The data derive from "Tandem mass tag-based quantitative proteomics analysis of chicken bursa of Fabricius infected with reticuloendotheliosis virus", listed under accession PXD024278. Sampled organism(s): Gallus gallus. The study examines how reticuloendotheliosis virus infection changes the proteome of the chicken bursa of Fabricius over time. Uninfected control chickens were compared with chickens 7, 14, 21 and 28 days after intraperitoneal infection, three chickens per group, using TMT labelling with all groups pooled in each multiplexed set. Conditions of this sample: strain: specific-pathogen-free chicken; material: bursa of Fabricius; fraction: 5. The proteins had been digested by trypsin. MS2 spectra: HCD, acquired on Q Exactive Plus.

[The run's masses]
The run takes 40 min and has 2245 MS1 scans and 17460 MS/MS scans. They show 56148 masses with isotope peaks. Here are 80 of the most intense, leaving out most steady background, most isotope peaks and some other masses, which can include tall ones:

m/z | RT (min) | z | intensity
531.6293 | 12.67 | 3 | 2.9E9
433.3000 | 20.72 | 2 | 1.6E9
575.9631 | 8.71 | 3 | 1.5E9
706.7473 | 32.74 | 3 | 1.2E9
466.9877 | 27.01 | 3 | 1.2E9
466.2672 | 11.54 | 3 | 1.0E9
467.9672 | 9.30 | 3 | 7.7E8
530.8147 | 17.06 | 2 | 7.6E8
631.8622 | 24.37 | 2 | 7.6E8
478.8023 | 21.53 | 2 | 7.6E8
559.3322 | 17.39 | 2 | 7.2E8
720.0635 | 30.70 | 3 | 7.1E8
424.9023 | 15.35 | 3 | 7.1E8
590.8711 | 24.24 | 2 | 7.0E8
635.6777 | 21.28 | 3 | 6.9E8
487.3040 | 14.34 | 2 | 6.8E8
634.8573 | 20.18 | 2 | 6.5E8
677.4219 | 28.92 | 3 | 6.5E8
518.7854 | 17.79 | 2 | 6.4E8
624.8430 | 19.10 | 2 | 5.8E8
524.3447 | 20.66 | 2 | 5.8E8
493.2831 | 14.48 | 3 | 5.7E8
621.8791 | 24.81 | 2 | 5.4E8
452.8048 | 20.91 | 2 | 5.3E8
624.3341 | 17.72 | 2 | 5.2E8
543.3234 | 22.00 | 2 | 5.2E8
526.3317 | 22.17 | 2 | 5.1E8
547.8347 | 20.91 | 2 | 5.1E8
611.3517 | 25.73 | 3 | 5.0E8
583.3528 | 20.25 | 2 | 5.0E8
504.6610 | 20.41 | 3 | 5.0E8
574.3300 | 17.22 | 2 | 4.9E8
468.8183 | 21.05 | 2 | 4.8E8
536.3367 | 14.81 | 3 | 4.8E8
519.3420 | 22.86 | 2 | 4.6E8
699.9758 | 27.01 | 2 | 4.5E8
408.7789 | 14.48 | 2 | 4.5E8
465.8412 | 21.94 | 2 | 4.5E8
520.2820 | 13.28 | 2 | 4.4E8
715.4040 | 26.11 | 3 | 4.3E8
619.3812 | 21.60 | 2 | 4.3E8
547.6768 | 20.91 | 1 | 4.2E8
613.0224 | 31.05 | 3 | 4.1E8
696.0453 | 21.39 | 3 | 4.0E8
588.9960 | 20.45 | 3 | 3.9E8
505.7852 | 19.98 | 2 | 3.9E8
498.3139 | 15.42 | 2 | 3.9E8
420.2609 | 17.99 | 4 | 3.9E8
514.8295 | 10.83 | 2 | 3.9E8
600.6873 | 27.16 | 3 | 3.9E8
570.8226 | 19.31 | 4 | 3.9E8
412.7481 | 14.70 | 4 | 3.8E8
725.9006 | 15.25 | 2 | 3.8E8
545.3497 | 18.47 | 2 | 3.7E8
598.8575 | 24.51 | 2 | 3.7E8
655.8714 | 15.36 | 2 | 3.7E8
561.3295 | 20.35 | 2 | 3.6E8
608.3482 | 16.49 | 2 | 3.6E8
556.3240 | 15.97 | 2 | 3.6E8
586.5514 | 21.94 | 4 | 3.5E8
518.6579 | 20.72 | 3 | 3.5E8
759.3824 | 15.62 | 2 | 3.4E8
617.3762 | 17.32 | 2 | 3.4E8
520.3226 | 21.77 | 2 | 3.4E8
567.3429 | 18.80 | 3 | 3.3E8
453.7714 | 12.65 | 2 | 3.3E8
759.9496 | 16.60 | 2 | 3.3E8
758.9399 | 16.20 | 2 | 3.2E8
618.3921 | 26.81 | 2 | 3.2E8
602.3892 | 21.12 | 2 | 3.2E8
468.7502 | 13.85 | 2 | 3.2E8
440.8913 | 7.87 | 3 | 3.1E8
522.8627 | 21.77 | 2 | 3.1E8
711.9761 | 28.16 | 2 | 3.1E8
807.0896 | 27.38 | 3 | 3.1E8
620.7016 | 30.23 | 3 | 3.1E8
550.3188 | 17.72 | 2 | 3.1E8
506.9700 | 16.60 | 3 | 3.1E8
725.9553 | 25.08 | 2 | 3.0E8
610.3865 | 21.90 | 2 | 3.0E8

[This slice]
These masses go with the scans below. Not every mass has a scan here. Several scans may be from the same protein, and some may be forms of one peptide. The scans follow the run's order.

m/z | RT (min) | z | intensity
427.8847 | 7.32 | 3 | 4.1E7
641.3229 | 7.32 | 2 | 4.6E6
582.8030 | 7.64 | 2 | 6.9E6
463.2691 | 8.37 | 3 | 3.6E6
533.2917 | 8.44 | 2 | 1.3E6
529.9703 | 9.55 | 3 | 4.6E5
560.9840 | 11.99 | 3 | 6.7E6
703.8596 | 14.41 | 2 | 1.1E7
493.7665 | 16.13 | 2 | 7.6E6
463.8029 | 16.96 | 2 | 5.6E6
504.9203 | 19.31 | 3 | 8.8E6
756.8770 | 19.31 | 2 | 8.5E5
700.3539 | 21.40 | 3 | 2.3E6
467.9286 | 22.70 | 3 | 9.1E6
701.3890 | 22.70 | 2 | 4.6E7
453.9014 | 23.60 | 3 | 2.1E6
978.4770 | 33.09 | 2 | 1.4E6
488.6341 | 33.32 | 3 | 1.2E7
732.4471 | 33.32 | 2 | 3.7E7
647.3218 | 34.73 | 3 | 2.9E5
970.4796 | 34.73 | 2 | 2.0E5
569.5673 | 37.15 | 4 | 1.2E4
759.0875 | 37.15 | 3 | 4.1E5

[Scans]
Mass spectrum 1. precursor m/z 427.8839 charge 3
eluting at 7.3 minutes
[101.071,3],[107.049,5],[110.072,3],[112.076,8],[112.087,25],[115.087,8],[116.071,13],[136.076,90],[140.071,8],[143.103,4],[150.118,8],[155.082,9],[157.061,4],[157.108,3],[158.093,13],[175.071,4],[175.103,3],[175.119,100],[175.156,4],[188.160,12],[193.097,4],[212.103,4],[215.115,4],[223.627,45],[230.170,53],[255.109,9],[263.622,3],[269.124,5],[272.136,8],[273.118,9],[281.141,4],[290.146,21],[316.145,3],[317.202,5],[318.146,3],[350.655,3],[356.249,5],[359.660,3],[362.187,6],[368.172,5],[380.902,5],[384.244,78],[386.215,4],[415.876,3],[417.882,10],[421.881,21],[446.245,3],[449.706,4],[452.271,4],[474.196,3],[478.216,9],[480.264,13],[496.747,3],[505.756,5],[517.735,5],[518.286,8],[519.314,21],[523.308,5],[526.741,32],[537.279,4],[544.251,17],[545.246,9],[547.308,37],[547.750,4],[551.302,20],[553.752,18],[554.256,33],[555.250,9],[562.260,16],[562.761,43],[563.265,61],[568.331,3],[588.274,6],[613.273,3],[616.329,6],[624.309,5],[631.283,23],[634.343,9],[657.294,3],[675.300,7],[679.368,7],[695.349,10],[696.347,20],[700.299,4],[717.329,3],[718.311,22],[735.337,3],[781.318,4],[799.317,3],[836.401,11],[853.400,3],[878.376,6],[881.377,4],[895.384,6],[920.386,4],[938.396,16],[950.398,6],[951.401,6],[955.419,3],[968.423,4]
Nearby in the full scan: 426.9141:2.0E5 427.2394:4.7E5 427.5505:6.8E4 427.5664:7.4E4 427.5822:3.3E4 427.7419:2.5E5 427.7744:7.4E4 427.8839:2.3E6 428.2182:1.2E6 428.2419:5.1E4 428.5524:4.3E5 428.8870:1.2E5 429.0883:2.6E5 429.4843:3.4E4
Identified fragments:
112.087 Imm-R-17
136.076 Imm-Y
157.061 internal SS-18
157.108 y1-18
158.093 y1-17
175.071 internal SS
175.119 y1
215.115 y3-17^2
223.627 y3^2
230.170 intact tag
272.136 y2-18
273.118 y2-17
281.141 y4^2
290.146 y2
316.145 y5-17^2
356.249 a2
359.660 y6-17^2
368.172 y6^2
384.244 b2
421.881 p-18^3
446.245 y3
449.706 y7^2
474.196 internal SDRD
478.216 y8^2
496.747 b7^2
519.314 a3
544.251 y4-17
547.308 b3
616.329 b4-18
631.283 y5-17
634.343 b4
717.329 y6-18
718.311 y6-17
735.337 y6
836.401 b6
881.377 y7-17
938.396 y8-17
955.419 y8
Peptide call: [+229.1629]-PGYSSDRDR
Estimated probability: 99%
Close rivals: none found

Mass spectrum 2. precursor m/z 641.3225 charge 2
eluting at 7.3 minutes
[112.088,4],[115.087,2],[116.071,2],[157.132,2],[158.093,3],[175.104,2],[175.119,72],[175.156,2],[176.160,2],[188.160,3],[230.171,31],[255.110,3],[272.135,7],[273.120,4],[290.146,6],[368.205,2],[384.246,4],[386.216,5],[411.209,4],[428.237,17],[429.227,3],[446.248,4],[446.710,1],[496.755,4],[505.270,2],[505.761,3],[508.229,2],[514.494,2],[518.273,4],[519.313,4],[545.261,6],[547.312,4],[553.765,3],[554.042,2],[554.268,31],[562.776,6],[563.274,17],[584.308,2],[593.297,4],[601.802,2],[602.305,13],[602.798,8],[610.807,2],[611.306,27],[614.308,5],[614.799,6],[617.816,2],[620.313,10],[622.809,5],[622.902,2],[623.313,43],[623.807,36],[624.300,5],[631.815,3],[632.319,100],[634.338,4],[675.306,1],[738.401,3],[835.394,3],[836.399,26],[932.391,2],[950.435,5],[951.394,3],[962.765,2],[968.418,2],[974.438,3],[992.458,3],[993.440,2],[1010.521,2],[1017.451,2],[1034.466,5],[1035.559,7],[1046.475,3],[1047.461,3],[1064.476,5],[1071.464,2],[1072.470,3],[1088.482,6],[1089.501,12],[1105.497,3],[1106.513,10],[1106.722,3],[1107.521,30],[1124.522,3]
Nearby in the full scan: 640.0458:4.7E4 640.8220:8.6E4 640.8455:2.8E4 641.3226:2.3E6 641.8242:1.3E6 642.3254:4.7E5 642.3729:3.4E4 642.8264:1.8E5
The same neutral mass as scan 1, in a different charge state and at about the same time. The peaks in common include scan 1's b2, b3, b4, b6, b7^2, y1, y2 and y3.
Identified fragments:
112.088 Imm-R-17
158.093 y1-17
175.119 y1
230.171 intact tag
272.135 y2-18
273.120 y2-17
290.146 y2
384.246 b2
428.237 y3-18
446.248 y3
496.755 b7^2
519.313 a3
545.261 b8-18^2
547.312 b3
554.268 b8^2
632.319 p-18^2
634.338 b4
836.399 b6
1107.521 b8
Peptide call: [+229.1629]-PGYSSDRDR
Estimated probability: 95%
Close rivals: none found

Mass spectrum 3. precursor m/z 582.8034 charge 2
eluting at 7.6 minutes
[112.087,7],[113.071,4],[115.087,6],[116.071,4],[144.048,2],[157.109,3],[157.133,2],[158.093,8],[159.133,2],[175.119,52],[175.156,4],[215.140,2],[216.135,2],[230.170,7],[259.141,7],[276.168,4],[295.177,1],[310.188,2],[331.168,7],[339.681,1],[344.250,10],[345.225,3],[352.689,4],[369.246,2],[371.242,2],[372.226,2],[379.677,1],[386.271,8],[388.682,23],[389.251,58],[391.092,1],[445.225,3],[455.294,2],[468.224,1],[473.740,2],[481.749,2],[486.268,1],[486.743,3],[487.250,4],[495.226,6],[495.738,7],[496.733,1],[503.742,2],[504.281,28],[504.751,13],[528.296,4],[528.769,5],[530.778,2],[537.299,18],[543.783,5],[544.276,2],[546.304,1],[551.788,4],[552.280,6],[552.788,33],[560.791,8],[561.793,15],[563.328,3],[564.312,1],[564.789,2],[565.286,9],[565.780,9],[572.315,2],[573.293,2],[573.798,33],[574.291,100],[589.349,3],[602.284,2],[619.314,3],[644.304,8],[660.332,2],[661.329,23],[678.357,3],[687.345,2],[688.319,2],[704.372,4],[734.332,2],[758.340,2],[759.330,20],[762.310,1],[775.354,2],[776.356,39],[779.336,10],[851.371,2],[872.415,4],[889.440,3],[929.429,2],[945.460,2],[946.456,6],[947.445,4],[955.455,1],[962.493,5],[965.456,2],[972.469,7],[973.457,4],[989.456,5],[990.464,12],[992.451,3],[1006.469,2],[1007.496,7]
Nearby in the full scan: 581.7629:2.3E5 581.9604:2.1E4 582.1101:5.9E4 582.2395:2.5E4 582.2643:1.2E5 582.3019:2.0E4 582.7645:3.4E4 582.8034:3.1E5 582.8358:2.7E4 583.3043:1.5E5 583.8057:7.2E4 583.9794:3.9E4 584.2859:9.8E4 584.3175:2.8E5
Identified fragments:
112.087 Imm-R-17
157.109 y1-18
158.093 y1-17
175.119 y1
215.140 internal LT
230.170 intact tag
259.141 y2-17
276.168 y2
371.242 y3-18
372.226 y3-17
379.677 b4-18^2
386.271 b1
388.682 b4^2
389.251 y3
391.092 internal C[+57.0215]DD
445.225 b5^2
486.268 y4-18
486.743 b6-18^2
487.250 y4-17
504.281 y4
528.296 b2-18
546.304 b2
573.798 p-18^2
574.291 p-17^2
602.284 y5-17
644.304 b3-17
661.329 b3
758.340 b4-18
759.330 b4-17
762.310 y6-17
776.356 b4
779.336 y6
872.415 b5-17
889.440 b5
972.469 b6-18
973.457 b6-17
Peptide call: [+229.1629]-RC[+57.0215]DDLTR
Estimated probability: 99%
Close rivals: none found

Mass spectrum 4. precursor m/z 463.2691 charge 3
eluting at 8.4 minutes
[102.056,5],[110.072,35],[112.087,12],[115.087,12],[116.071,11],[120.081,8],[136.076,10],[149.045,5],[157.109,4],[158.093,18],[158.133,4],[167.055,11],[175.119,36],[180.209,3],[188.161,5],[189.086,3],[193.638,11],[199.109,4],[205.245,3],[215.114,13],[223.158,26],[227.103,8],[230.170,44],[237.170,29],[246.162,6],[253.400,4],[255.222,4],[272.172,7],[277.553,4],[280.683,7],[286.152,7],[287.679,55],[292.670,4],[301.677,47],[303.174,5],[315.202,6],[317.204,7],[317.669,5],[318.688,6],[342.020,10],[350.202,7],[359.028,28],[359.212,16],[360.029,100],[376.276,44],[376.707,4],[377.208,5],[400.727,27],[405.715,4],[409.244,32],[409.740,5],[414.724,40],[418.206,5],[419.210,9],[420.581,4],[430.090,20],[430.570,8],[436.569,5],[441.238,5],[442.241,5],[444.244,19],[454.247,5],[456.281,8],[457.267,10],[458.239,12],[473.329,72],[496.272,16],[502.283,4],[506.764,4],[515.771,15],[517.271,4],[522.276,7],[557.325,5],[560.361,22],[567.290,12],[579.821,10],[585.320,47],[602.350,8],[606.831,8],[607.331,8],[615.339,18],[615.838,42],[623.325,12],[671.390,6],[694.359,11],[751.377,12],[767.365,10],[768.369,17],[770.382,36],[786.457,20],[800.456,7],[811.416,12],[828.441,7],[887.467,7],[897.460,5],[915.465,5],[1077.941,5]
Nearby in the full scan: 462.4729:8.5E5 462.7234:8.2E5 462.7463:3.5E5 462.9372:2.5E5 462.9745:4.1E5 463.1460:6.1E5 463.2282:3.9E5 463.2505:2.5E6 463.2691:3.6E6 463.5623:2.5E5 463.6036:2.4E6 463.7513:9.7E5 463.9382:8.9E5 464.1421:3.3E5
Identified fragments:
102.056 Imm-E
112.087 Imm-R-17
193.638 b1^2
230.170 intact tag
237.170 y2^2
272.172 y3-17^2
280.683 y3^2
292.670 b3-18^2
301.677 b3^2
350.202 b4^2
376.276 y1
405.715 b5-18^2
414.724 b5^2
456.281 b2-17
457.267 p-18^3
458.239 b6^2
473.329 y2
506.764 b7^2
560.361 y3
585.320 b3-17
602.350 b3
671.390 y4-18
786.457 y5
811.416 b5-17
828.441 b5
897.460 b6-18
915.465 b6
Peptide call: [+229.1629]-RSEPESPK[+229.1629]
Estimated probability: 99%
Close rivals: none found

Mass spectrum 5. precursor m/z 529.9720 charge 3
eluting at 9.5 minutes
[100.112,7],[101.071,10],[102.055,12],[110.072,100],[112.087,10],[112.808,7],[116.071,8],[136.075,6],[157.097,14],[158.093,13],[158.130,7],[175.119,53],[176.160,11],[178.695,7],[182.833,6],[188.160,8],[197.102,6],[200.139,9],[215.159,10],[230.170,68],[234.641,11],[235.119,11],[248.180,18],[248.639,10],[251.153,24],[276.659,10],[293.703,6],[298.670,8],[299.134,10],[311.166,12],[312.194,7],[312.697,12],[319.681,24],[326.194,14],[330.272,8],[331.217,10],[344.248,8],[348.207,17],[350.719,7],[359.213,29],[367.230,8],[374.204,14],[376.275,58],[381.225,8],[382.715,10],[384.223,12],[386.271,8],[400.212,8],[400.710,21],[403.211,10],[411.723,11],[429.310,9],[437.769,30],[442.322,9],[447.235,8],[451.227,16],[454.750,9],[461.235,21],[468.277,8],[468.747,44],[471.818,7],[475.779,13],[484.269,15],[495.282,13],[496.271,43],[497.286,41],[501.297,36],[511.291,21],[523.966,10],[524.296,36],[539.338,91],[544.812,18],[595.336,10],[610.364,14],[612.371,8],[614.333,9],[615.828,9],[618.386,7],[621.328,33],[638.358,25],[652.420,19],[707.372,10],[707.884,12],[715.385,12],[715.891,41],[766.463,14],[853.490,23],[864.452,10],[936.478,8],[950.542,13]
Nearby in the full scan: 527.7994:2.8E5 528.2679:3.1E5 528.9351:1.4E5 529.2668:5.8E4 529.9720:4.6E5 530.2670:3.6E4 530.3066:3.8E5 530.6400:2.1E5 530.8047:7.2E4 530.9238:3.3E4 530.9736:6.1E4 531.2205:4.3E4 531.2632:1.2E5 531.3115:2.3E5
Identified fragments:
110.072 Imm-H
112.087 Imm-R-17
136.075 Imm-Y
230.170 intact tag
235.119 internal HP
251.153 b2^2
299.134 internal PSN
311.166 b3-17^2
319.681 b3^2
376.275 y1
386.271 b1
403.211 b5-17^2
411.723 b5^2
468.747 b6^2
475.779 y6^2
484.269 b2-17
501.297 b2
523.966 p-18^3
524.296 p-17^3
539.338 y2
610.364 a3
621.328 b3-17
638.358 b3
652.420 y3
766.463 y4
853.490 y5
936.478 b6
950.542 y6
Peptide call: [+229.1629]-RDHPSNIYK[+229.1629]
Estimated probability: 99%
Close rivals: none found

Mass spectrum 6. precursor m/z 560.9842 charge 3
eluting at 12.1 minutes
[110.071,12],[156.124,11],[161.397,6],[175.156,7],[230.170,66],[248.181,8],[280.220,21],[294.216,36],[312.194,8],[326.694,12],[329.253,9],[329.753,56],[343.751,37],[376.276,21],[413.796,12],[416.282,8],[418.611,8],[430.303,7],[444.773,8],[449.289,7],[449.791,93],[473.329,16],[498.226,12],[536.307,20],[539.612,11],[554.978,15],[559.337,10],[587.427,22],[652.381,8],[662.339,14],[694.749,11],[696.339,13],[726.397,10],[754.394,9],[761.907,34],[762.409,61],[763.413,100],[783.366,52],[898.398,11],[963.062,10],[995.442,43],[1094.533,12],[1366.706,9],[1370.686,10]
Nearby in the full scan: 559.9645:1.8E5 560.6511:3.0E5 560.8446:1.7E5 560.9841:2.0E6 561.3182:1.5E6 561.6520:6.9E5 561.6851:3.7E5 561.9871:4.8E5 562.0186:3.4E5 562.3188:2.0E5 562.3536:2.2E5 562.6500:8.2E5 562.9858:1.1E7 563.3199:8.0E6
Identified fragments:
230.170 intact tag
294.216 b1^2
343.751 b2^2
376.276 y1
449.791 b4^2
498.226 y6^2
536.307 y2
554.978 p-18^3
587.427 b1
696.339 y3
783.366 y4
898.398 y5
995.442 y6
1094.533 y7
Peptide call: [+229.1629]-K[+229.1629]VPDSC[+57.0215]C[+57.0215]K[+229.1629]
Estimated probability: 99%
Close rivals: none found

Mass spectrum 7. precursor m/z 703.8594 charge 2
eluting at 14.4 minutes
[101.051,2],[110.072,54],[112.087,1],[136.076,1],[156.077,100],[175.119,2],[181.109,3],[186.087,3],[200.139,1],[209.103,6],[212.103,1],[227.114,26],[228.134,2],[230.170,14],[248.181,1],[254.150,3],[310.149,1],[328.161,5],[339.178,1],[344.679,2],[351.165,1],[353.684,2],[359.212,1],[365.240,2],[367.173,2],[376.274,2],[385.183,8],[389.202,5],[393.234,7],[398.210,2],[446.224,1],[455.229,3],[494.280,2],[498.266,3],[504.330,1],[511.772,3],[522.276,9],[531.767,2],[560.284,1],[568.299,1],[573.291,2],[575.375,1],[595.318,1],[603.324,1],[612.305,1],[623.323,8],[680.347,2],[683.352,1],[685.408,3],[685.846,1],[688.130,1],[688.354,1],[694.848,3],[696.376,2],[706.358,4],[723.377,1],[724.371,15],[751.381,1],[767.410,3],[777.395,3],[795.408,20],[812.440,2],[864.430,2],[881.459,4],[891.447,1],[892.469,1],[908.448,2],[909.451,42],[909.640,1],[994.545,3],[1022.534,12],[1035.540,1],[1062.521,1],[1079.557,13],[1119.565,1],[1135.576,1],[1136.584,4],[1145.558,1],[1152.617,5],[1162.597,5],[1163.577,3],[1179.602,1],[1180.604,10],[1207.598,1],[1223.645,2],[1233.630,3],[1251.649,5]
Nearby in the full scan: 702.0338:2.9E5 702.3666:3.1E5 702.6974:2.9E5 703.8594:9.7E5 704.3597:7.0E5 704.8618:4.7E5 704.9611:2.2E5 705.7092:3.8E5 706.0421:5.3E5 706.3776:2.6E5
Identified fragments:
110.072 Imm-H
136.076 Imm-Y
156.077 y1
186.087 internal AN
200.139 internal NL-28
209.103 y2-18
227.114 y2
228.134 internal NL
230.170 intact tag
310.149 y3-18
328.161 y3
365.240 a1
367.173 y4-18
385.183 y4
393.234 b1
494.280 a2
498.266 y5
522.276 b2
612.305 y6
623.323 b3
683.352 y7
694.848 p-18^2
696.376 a4
706.358 b4-18
724.371 b4
767.410 a5
777.395 b5-18
795.408 b5
881.459 a6
891.447 b6-18
909.451 b6
994.545 a7
1022.534 b7
1062.521 b8-17
1079.557 b8
1152.617 a9
1162.597 b9-18
1163.577 b9-17
1180.604 b9
1223.645 a10
1233.630 b10-18
1251.649 b10
Peptide call: [+229.1629]-YETTANLGTAH
Estimated probability: 99%
Close rivals: none found

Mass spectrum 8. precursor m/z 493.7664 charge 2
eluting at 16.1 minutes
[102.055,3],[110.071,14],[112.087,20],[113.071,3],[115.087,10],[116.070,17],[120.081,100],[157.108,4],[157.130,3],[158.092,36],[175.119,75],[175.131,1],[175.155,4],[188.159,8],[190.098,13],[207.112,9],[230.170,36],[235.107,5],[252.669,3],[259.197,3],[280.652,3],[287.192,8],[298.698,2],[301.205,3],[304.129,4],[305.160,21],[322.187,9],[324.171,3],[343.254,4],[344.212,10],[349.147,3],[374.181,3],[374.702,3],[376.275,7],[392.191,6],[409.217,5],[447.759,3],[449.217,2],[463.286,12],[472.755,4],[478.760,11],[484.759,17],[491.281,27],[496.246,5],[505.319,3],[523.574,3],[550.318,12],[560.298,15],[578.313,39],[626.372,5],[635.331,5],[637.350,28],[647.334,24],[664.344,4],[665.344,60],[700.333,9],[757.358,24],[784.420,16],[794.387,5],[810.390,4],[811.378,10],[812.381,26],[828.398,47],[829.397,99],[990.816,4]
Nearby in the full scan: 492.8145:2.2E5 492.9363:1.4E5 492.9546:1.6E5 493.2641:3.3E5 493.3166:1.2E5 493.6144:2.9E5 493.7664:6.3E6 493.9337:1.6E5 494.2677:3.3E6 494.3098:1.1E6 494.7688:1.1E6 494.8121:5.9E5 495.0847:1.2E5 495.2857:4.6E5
Identified fragments:
112.087 Imm-R-17
120.081 Imm-F
157.108 y1-18
158.092 y1-17
175.119 y1
207.112 internal FS-28
230.170 intact tag
235.107 internal FS
259.197 a1
287.192 b1
305.160 y2-17
322.187 y2
344.212 b2
392.191 y3-17
409.217 y3
463.286 a3
484.759 p-18^2
491.281 b3
496.246 y4
550.318 a4
560.298 b4-18
578.313 b4
637.350 a5
647.334 b5-18
665.344 b5
700.333 y6
Peptide call: [+229.1629]-GGFSSFR
Estimated probability: 99%
Close rivals: none found

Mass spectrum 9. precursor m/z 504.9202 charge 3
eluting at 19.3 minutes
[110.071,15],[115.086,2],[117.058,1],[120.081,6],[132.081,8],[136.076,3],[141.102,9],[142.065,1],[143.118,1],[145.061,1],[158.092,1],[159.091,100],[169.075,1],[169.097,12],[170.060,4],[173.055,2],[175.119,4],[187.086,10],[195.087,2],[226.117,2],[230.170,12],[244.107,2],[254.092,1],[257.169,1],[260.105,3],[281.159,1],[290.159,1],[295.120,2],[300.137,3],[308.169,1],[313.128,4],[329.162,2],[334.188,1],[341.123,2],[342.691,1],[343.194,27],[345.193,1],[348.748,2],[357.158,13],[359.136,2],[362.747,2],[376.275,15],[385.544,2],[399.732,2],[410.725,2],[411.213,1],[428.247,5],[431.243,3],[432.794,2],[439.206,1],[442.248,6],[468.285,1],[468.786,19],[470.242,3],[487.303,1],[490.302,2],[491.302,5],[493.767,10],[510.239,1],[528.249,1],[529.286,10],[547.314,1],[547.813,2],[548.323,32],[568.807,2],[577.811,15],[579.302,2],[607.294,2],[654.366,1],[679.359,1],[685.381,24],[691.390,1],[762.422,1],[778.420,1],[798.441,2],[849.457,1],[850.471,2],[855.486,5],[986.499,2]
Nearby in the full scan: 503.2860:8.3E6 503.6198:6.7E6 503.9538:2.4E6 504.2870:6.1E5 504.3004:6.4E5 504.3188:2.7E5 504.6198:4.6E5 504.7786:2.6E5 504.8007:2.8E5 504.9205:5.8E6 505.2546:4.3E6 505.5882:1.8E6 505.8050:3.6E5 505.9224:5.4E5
Identified fragments:
110.071 Imm-H
141.102 internal PA-28
145.061 a2
159.091 Imm-W
169.097 internal PA
173.055 b2
195.087 internal HG
230.170 intact tag
244.107 internal GW
260.105 internal AMG
300.137 internal PAM
308.169 internal GIH
334.188 y4-18^2
341.123 b3-18
343.194 y4^2
357.158 internal PAMG
359.136 b3
376.275 y1
385.544 y9^3
399.732 y5^2
428.247 y6^2
470.242 internal PAMGI
491.302 y2
493.767 y7^2
529.286 y8^2
548.323 y3
568.807 y9-18^2
577.811 y9^2
685.381 y4
855.486 y6
Peptide call: DGWPAMGIHGDK[+229.1629]
Estimated probability: 99%
Close rivals: none found

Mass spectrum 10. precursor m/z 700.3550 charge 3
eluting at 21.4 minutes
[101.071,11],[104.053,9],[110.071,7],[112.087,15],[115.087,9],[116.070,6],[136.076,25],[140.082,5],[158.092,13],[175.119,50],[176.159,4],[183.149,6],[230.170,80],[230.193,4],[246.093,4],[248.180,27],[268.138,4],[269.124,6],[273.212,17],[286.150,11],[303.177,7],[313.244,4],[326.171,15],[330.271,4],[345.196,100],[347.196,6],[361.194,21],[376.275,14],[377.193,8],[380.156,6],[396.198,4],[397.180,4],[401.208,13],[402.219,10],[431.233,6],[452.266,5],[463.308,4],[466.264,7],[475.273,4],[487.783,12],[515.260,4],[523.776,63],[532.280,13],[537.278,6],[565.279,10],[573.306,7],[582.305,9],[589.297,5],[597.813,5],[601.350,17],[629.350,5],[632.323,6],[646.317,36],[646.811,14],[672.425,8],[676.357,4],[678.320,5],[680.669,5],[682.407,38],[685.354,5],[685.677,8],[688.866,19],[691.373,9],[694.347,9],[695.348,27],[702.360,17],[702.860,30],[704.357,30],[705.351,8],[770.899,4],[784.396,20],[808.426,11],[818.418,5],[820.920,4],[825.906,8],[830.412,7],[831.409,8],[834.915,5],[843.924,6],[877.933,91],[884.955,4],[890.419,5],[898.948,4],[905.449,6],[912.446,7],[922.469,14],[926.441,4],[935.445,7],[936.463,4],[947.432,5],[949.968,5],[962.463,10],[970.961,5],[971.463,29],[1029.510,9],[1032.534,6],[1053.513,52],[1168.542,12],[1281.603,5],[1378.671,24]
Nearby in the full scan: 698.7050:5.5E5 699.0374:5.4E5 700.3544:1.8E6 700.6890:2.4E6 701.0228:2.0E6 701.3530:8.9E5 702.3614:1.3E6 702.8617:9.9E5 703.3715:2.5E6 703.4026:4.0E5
Identified fragments:
101.071 Imm-Q
104.053 Imm-M
112.087 Imm-R-17
136.076 Imm-Y
158.092 y1-17
175.119 y1
230.170 intact tag
286.150 y2-17
303.177 y2
326.171 internal PLD
345.196 b1
361.194 b4^2
377.193 internal GYR
396.198 y6-17^2
401.208 b5-17^2
402.219 b2
431.233 y3
466.264 b6^2
515.260 y4-17
523.776 b7^2
532.280 y4
537.278 a3
565.279 b3
589.297 b8^2
646.317 b9^2
678.320 y5-17
694.347 p-18^3
695.348 y5
702.860 b10^2
704.357 b4-17
784.396 b11^2
808.426 y6
825.906 b12-18^2
834.915 b12^2
877.933 y14^2
890.419 b13-17^2
898.948 b13^2
905.449 y7-17
922.469 y7
1029.510 b7-17
1053.513 y8
1168.542 y9
1281.603 y10
1378.671 y11
Peptide call: [+229.1629]-N[+0.9840]GYRPLDMNIYTQQR
Estimated probability: 99%
Close rivals: none found

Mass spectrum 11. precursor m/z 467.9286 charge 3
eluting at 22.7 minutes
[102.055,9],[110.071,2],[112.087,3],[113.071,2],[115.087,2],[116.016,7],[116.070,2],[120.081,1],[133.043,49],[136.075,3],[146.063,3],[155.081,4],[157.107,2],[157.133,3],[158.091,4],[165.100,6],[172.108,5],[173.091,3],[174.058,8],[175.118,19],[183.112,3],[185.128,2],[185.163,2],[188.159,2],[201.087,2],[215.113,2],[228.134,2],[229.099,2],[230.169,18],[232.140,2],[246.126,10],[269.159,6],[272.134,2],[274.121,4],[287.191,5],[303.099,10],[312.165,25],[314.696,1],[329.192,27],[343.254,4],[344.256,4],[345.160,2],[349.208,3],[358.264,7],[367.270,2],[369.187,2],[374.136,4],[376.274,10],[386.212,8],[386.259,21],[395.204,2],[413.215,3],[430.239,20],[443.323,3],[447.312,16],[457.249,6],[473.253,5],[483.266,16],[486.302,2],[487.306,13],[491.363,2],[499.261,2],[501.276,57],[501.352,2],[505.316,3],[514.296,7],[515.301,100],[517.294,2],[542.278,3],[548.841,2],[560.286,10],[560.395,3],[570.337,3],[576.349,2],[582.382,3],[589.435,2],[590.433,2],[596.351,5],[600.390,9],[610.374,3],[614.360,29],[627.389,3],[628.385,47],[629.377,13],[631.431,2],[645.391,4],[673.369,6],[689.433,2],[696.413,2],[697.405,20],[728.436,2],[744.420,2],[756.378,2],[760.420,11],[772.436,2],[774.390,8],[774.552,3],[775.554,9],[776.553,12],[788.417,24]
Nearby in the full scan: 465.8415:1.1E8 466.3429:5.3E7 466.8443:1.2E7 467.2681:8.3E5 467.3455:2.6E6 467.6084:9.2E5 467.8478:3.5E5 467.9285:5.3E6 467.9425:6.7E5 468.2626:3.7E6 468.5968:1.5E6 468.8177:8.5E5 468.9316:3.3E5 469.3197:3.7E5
Identified fragments:
102.055 Imm-E
112.087 Imm-R-17
133.043 Imm-C(cam)
155.081 internal PG
157.107 y1-18
157.133 internal IA-28
158.091 y1-17
165.100 y3^2
173.091 internal AT
175.118 y1
185.128 internal IA
215.113 y2-17
230.169 intact tag
232.140 y2
246.126 internal IC[+57.0215]-28
274.121 internal IC[+57.0215]
287.191 b1
312.165 y3-17
329.192 y3
345.160 internal C[+57.0215]IA
358.264 a2
386.259 b2
413.215 y4-17
430.239 y4
483.266 y5-18
487.306 a3
501.276 y5
515.301 b3
596.351 y6-18
600.390 a4
610.374 b4-18
614.360 y6
628.385 b4
756.378 y7-18
760.420 a5
774.390 y7
788.417 b5
Peptide call: [+229.1629]-GVEIC[+57.0215]IATPGR
Estimated probability: 99%
Close rivals: none found

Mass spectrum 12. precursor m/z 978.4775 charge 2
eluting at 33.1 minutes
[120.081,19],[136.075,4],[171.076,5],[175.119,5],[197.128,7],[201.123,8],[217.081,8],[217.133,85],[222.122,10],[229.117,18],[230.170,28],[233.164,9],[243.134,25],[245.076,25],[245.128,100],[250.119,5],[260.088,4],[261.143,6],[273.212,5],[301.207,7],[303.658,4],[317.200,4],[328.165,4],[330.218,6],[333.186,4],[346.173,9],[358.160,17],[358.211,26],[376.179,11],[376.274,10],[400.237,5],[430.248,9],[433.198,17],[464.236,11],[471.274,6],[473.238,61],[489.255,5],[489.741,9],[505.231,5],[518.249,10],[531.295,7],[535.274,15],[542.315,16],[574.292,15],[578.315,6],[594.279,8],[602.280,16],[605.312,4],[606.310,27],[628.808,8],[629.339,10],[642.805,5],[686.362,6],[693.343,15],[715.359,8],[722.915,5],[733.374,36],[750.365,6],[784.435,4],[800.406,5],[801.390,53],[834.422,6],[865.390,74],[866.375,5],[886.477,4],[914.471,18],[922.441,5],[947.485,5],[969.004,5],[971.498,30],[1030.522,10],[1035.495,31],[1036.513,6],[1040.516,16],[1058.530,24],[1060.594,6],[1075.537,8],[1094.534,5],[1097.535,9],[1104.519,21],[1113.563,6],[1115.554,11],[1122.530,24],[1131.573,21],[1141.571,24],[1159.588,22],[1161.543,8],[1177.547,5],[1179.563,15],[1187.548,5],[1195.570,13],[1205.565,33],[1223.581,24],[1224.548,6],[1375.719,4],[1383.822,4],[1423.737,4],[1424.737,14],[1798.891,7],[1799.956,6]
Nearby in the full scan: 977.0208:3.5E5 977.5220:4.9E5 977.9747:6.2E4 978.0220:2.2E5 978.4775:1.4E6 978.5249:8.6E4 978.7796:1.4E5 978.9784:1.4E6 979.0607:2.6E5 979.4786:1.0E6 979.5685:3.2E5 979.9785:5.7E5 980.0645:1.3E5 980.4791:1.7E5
Identified fragments:
120.081 Imm-F
230.170 intact tag
243.134 y2-18
260.088 internal SGD
261.143 y2
317.200 b1
328.165 internal TPF-18
346.173 internal TPF
358.160 y3-18
358.211 internal PFL
400.237 b2-64
464.236 b2
471.274 b3-64
473.238 internal PFLD
489.255 y4
505.231 internal FLDE
535.274 b3
542.315 b4-64
578.315 a4
602.280 internal PFLDE
606.310 b4
686.362 b6-64
693.343 b5
715.359 y6-18
733.374 y6
750.365 b6
801.390 b7-64
834.422 y7
865.390 b7
914.471 b8-64
971.498 b9-64
1035.495 b9
1058.530 b10-64
1094.534 a10
1104.519 b10-18
1122.530 b10
1205.565 b11-18
1223.581 b11
Peptide call: [+229.1629]-SM[+15.9949]AASGDLGSTPFLDEL
Estimated probability: 99%
Close rivals: none found

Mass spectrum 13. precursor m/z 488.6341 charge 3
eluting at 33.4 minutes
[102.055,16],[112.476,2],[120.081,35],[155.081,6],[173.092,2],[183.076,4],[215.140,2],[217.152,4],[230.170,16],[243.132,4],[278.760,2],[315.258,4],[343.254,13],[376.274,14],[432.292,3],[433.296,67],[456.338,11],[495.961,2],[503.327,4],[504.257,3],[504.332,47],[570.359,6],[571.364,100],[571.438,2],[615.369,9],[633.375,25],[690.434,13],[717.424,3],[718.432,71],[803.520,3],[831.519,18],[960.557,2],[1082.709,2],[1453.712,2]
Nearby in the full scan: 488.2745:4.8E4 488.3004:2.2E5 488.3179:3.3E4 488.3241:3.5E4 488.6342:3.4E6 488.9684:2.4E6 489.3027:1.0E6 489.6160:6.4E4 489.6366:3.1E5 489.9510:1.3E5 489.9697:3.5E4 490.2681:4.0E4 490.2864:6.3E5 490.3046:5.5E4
Identified fragments:
102.055 Imm-E
120.081 Imm-F
215.140 internal LE-28
217.152 y2^2
230.170 intact tag
243.132 internal LE
315.258 a1
343.254 b1
376.274 y1
433.296 y2
456.338 b2
504.332 y3
571.364 b3
615.369 y4-18
633.375 y4
690.434 a4
718.432 b4
803.520 a5
831.519 b5
960.557 b6
Peptide call: [+229.1629]-LIDFLEAGK[+229.1629]
Estimated probability: 99%
Close rivals: none found

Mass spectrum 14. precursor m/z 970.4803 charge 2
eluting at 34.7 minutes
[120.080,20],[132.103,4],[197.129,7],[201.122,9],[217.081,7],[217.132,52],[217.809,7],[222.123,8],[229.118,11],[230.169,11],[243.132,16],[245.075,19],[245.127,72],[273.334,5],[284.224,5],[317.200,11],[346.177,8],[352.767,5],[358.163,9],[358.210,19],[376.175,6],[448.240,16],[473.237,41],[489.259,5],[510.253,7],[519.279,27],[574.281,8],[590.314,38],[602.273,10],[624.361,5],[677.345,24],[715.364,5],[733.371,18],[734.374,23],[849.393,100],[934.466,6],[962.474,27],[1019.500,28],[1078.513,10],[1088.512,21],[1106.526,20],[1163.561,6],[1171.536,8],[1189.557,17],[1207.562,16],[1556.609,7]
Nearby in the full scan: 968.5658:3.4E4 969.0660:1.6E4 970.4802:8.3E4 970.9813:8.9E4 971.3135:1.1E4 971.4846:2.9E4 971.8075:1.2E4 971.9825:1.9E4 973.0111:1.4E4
Against scan 12, this peptide measures about 15.99 Da lighter. The peaks in common include scan 12's b1, y4 and y6. Shifted by that mass: scan 12's b2 to 448.240, b3 to 519.279, b4 to 590.314, b5 to 677.345, b6 to 734.374.
Identified fragments:
120.080 Imm-F
132.103 y1
201.122 internal DL-28
217.081 internal DE-28
217.132 internal PF-28
229.118 internal DL
230.169 intact tag
243.132 y2-18
245.075 internal DE
245.127 internal PF
317.200 b1
346.177 internal TPF
358.163 y3-18
358.210 internal PFL
376.175 y3
448.240 b2
473.237 internal PFLD
489.259 y4
519.279 b3
590.314 b4
677.345 b5
715.364 y6-18
733.371 y6
734.374 b6
849.393 b7
962.474 b8
1019.500 b9
1088.512 b10-18
1106.526 b10
1189.557 b11-18
1207.562 b11
Peptide call: [+229.1629]-SMAASGDLGSTPFLDEL
Estimated probability: 99%
Close rivals: none found

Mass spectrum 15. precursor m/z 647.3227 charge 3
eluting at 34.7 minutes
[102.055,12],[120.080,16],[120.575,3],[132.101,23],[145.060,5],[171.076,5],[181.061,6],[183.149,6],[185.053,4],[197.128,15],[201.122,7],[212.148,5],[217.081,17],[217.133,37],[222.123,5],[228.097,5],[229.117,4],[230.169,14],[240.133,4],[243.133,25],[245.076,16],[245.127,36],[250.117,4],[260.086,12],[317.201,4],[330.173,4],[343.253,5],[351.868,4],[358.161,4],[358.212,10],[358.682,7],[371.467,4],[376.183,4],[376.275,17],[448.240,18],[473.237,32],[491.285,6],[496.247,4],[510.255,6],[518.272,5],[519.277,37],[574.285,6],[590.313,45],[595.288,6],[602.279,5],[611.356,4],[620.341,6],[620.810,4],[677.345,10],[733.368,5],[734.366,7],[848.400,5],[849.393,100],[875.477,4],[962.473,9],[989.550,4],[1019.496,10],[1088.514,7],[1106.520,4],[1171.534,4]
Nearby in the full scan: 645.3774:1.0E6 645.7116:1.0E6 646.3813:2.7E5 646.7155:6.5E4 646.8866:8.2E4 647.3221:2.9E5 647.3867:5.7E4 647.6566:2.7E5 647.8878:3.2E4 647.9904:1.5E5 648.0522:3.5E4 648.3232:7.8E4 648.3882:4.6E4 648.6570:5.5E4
The same neutral mass as scan 14, at another charge and at about the same time. The peaks in common include scan 14's b5, b6, b7, b8, b9, b10, y1 and y6.
Identified fragments:
102.055 Imm-E
120.080 Imm-F
132.101 y1
145.060 internal SG
201.122 internal DL-28
217.081 internal DE-28
217.133 internal PF-28
229.117 internal DL
230.169 intact tag
243.133 y2-18
245.076 internal DE
245.127 internal PF
260.086 internal SGD
317.201 b1
358.161 y3-18
358.212 internal PFL
376.183 internal FLD
448.240 b2
473.237 internal PFLD
491.285 a3
519.277 b3
590.313 b4
602.279 internal PFLDE
677.345 b5
733.368 y6
734.366 b6
849.393 b7
962.473 b8
1019.496 b9
1088.514 b10-18
1106.520 b10
Peptide call: [+229.1629]-SMAASGDLGSTPFLDEL
Estimated probability: 99%
Close rivals: none found

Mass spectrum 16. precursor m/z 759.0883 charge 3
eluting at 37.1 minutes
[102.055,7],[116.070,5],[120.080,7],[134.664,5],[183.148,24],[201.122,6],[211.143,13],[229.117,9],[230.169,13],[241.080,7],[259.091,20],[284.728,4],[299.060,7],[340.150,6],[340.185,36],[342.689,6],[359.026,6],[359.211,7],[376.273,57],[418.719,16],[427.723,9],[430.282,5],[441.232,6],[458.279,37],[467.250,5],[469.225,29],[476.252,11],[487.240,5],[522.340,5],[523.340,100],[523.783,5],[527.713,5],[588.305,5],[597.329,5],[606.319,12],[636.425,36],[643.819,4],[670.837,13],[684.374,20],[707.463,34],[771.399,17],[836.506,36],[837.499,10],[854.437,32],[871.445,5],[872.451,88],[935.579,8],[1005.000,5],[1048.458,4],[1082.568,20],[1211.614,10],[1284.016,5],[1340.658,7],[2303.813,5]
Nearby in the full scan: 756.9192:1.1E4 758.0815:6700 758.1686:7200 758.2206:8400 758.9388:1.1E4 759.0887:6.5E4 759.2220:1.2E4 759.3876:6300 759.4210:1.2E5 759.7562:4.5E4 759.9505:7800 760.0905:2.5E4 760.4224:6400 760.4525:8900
Identified fragments:
102.055 Imm-E
120.080 Imm-F
183.148 internal PI-28
201.122 internal EV-28
211.143 internal PI
229.117 internal EV
230.169 intact tag
241.080 internal EE-18
259.091 internal EE
340.185 internal PIE
359.211 b1
376.273 y1
430.282 a2
441.232 internal TPIE
458.279 b2
469.225 internal PIEE
523.340 y2
597.329 y8^2
636.425 y3
684.374 b4
707.463 y4
771.399 b5
836.506 y5
854.437 b6-18
872.451 b6
935.579 y6
1211.614 b9
1340.658 b10
Peptide call: [+229.1629]-EVPESTPIEEVEALFK[+229.1629]
Estimated probability: 99%
Close rivals: none found

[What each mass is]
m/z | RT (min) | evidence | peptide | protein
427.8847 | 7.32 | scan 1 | [+229.1629]-PGYSSDRDR | DDX5
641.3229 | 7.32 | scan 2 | [+229.1629]-PGYSSDRDR | DDX5
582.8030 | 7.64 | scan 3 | [+229.1629]-RC[+57.0215]DDLTR | DDX5
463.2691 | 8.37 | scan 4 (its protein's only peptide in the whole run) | [+229.1629]-RSEPESPK[+229.1629] | DHX38 (rests on one peptide)
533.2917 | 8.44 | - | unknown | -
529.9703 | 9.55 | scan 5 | [+229.1629]-RDHPSNIYK[+229.1629] | CD151
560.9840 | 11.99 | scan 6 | [+229.1629]-K[+229.1629]VPDSC[+57.0215]C[+57.0215]K[+229.1629] | CD151
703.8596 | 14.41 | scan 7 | [+229.1629]-YETTANLGTAH | UQCRC2
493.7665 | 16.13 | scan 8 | [+229.1629]-GGFSSFR | DDX5
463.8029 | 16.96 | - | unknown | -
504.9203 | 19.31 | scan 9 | DGWPAMGIHGDK[+229.1629] | DDX5
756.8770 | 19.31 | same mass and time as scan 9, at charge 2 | DGWPAMGIHGDK[+229.1629] | DDX5
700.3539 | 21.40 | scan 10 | [+229.1629]-N[+0.9840]GYRPLDMNIYTQQR | LARP4B
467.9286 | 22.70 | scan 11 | [+229.1629]-GVEIC[+57.0215]IATPGR | DDX5
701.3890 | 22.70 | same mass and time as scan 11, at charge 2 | [+229.1629]-GVEIC[+57.0215]IATPGR | DDX5
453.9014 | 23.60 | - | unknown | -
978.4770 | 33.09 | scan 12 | [+229.1629]-SM[+15.9949]AASGDLGSTPFLDEL | UQCRC2
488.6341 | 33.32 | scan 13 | [+229.1629]-LIDFLEAGK[+229.1629] | DDX5
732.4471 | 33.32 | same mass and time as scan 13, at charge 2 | [+229.1629]-LIDFLEAGK[+229.1629] | DDX5
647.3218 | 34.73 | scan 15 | [+229.1629]-SMAASGDLGSTPFLDEL | UQCRC2
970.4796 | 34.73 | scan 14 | [+229.1629]-SMAASGDLGSTPFLDEL | UQCRC2
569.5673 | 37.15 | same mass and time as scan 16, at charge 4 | [+229.1629]-EVPESTPIEEVEALFK[+229.1629] | LARP4B
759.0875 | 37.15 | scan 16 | [+229.1629]-EVPESTPIEEVEALFK[+229.1629] | LARP4B

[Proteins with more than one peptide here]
- Scans 1, 2, 3, 8, 9, 11 and 13: 6 peptides of Probable ATP-dependent RNA helicase DDX5 (DDX5, A0A3S5ZPN3). These scans cover residues 2-10, 213-232, 349-355, 360-371 and 493-499 of its 603 residues.
- Scans 5 and 6: 2 peptides of Tetraspanin (CD151, A0A8V0ZKN6). These scans cover residues 186-193 and 202-210 of its 259 residues.
- Scans 7, 12, 14 and 15: 2 peptides of Cytochrome b-c1 complex subunit 2, mitochondrial (UQCRC2, A0A8V0YZL1). These scans cover residues 108-118 and 474-490 of its 490 residues.
- Scans 10 and 16: 2 peptides of La ribonucleoprotein 4B (LARP4B, A0A8V0XS45). These scans cover residues 1343-1358 and 1423-1437 of its 1839 residues.